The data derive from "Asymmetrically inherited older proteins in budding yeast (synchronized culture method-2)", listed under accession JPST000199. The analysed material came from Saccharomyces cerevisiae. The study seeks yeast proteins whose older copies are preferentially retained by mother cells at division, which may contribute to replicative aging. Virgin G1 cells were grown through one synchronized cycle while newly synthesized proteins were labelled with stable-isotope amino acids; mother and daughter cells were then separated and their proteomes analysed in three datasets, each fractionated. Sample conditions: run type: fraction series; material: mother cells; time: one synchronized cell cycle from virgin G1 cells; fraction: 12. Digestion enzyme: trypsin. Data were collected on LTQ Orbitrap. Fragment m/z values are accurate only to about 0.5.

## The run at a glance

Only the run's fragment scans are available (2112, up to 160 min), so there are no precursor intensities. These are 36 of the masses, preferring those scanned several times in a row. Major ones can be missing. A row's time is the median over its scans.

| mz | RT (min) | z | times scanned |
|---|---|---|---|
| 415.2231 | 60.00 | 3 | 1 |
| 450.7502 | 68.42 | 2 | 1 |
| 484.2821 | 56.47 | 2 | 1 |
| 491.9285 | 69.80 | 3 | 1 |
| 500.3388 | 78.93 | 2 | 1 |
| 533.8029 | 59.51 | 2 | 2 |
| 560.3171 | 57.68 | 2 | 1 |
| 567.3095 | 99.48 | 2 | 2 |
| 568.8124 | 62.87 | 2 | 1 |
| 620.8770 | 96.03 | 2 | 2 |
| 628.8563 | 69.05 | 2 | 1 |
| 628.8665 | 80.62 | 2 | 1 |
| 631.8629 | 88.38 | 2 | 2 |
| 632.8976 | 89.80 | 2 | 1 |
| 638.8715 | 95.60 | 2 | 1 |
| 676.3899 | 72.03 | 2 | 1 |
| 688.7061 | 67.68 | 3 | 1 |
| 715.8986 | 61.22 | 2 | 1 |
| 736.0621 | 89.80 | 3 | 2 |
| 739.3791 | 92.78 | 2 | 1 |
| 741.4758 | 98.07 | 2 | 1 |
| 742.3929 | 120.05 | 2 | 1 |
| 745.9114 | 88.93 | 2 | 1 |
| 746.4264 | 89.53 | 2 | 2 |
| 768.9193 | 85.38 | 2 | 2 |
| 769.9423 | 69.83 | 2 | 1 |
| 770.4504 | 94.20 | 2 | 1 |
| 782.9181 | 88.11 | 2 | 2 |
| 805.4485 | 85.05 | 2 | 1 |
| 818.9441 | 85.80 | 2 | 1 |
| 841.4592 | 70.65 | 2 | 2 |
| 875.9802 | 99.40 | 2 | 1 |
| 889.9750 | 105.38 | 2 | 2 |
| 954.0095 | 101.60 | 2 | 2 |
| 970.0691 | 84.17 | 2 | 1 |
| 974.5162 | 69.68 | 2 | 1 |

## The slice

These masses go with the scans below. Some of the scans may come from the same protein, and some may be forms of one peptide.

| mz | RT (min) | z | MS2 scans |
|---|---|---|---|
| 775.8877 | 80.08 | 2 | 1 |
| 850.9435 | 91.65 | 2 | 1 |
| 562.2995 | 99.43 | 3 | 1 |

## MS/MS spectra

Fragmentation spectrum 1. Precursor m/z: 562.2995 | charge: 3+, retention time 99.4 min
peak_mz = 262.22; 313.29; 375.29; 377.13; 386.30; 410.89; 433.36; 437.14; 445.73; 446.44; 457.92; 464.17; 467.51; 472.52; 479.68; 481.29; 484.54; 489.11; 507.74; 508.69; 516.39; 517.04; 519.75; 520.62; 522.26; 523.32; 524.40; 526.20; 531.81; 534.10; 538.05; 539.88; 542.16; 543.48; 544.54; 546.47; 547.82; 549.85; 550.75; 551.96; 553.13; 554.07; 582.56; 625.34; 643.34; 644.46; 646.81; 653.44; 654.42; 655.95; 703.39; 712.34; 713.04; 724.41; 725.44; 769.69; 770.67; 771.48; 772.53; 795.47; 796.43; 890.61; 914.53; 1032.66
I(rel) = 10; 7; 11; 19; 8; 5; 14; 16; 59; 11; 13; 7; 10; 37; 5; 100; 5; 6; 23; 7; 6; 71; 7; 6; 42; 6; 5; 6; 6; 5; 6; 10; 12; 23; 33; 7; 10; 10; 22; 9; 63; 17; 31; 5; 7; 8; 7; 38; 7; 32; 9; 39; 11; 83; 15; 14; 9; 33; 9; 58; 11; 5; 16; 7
Annotation: nothing assigned
Assignment: none found

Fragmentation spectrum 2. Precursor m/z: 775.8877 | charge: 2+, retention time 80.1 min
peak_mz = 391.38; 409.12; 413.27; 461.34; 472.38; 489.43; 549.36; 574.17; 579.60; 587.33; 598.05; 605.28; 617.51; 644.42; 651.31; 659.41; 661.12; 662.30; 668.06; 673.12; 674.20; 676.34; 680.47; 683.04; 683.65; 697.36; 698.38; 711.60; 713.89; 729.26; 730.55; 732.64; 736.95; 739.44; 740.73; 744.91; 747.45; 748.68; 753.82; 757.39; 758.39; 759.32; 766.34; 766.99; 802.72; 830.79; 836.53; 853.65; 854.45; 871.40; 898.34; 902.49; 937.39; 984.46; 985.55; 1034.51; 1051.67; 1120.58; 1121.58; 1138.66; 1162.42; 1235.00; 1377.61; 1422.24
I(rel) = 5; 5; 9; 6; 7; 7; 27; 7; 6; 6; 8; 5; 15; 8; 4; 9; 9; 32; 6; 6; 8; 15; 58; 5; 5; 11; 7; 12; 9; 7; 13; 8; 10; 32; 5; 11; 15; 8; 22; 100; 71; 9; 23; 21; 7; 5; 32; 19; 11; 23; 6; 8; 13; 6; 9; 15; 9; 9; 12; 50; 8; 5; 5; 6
Annotation: y4 549.36, y5 680.47, y7 836.53, y8 937.39, y9 1051.67, y10 1138.66, y12++ 683.04, y13++ 747.45, b4 413.27, b9 871.40, b11 1162.42, y5-H2O 662.30, y9-NH3 1034.51, y10-H2O 1120.58, y10-NH3 1121.58, y11-H2O++ 617.51, b7-H2O 697.36, b9-H2O 853.65, b10-H2O 984.46, b10-NH3 985.55, a5 472.38, parent-H2O++ 766.99
Assignment: GELLSNTGVMC[Carbamidomethyl]LTR - 99%
Protein: D-serine dehydratase (DSD1, P53095)

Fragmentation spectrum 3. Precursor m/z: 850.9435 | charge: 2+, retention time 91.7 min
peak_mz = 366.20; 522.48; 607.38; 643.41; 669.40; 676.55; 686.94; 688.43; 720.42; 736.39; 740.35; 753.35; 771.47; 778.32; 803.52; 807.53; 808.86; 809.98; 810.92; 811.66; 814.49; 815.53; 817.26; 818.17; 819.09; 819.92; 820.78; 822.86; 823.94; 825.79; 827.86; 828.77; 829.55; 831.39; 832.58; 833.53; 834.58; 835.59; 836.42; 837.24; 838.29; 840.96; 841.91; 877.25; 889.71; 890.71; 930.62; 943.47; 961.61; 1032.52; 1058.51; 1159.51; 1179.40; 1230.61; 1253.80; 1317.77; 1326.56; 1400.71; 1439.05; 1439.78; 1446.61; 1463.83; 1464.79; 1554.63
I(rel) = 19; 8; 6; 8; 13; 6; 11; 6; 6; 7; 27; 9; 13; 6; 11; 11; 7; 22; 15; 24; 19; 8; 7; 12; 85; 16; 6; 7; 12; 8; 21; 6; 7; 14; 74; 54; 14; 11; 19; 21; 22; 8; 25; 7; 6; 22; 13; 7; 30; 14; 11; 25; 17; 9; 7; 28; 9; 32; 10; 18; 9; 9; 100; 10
Annotation: y7 817.26, y8 930.62, y9 1058.51, y10 1159.51, y11 1230.61, y12 1317.77, y13 1464.79, b6 643.41, b7 771.47, b3-H2O 366.20, b7-H2O 753.35, parent-H2O++ 841.91
Assignment: HVFSATQLAAM[Oxidation]FIDK[Label:13C(6)] - 99%
Protein: Heat shock protein homolog SSE1 (SSE1, P32589)

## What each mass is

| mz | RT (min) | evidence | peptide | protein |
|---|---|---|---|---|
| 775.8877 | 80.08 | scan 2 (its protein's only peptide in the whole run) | GELLSNTGVMC[Carbamidomethyl]LTR | DSD1 (rests on one peptide) |
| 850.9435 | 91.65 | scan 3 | HVFSATQLAAM[Oxidation]FIDK[Label:13C(6)] | SSE1 |
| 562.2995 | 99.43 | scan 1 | unknown | - |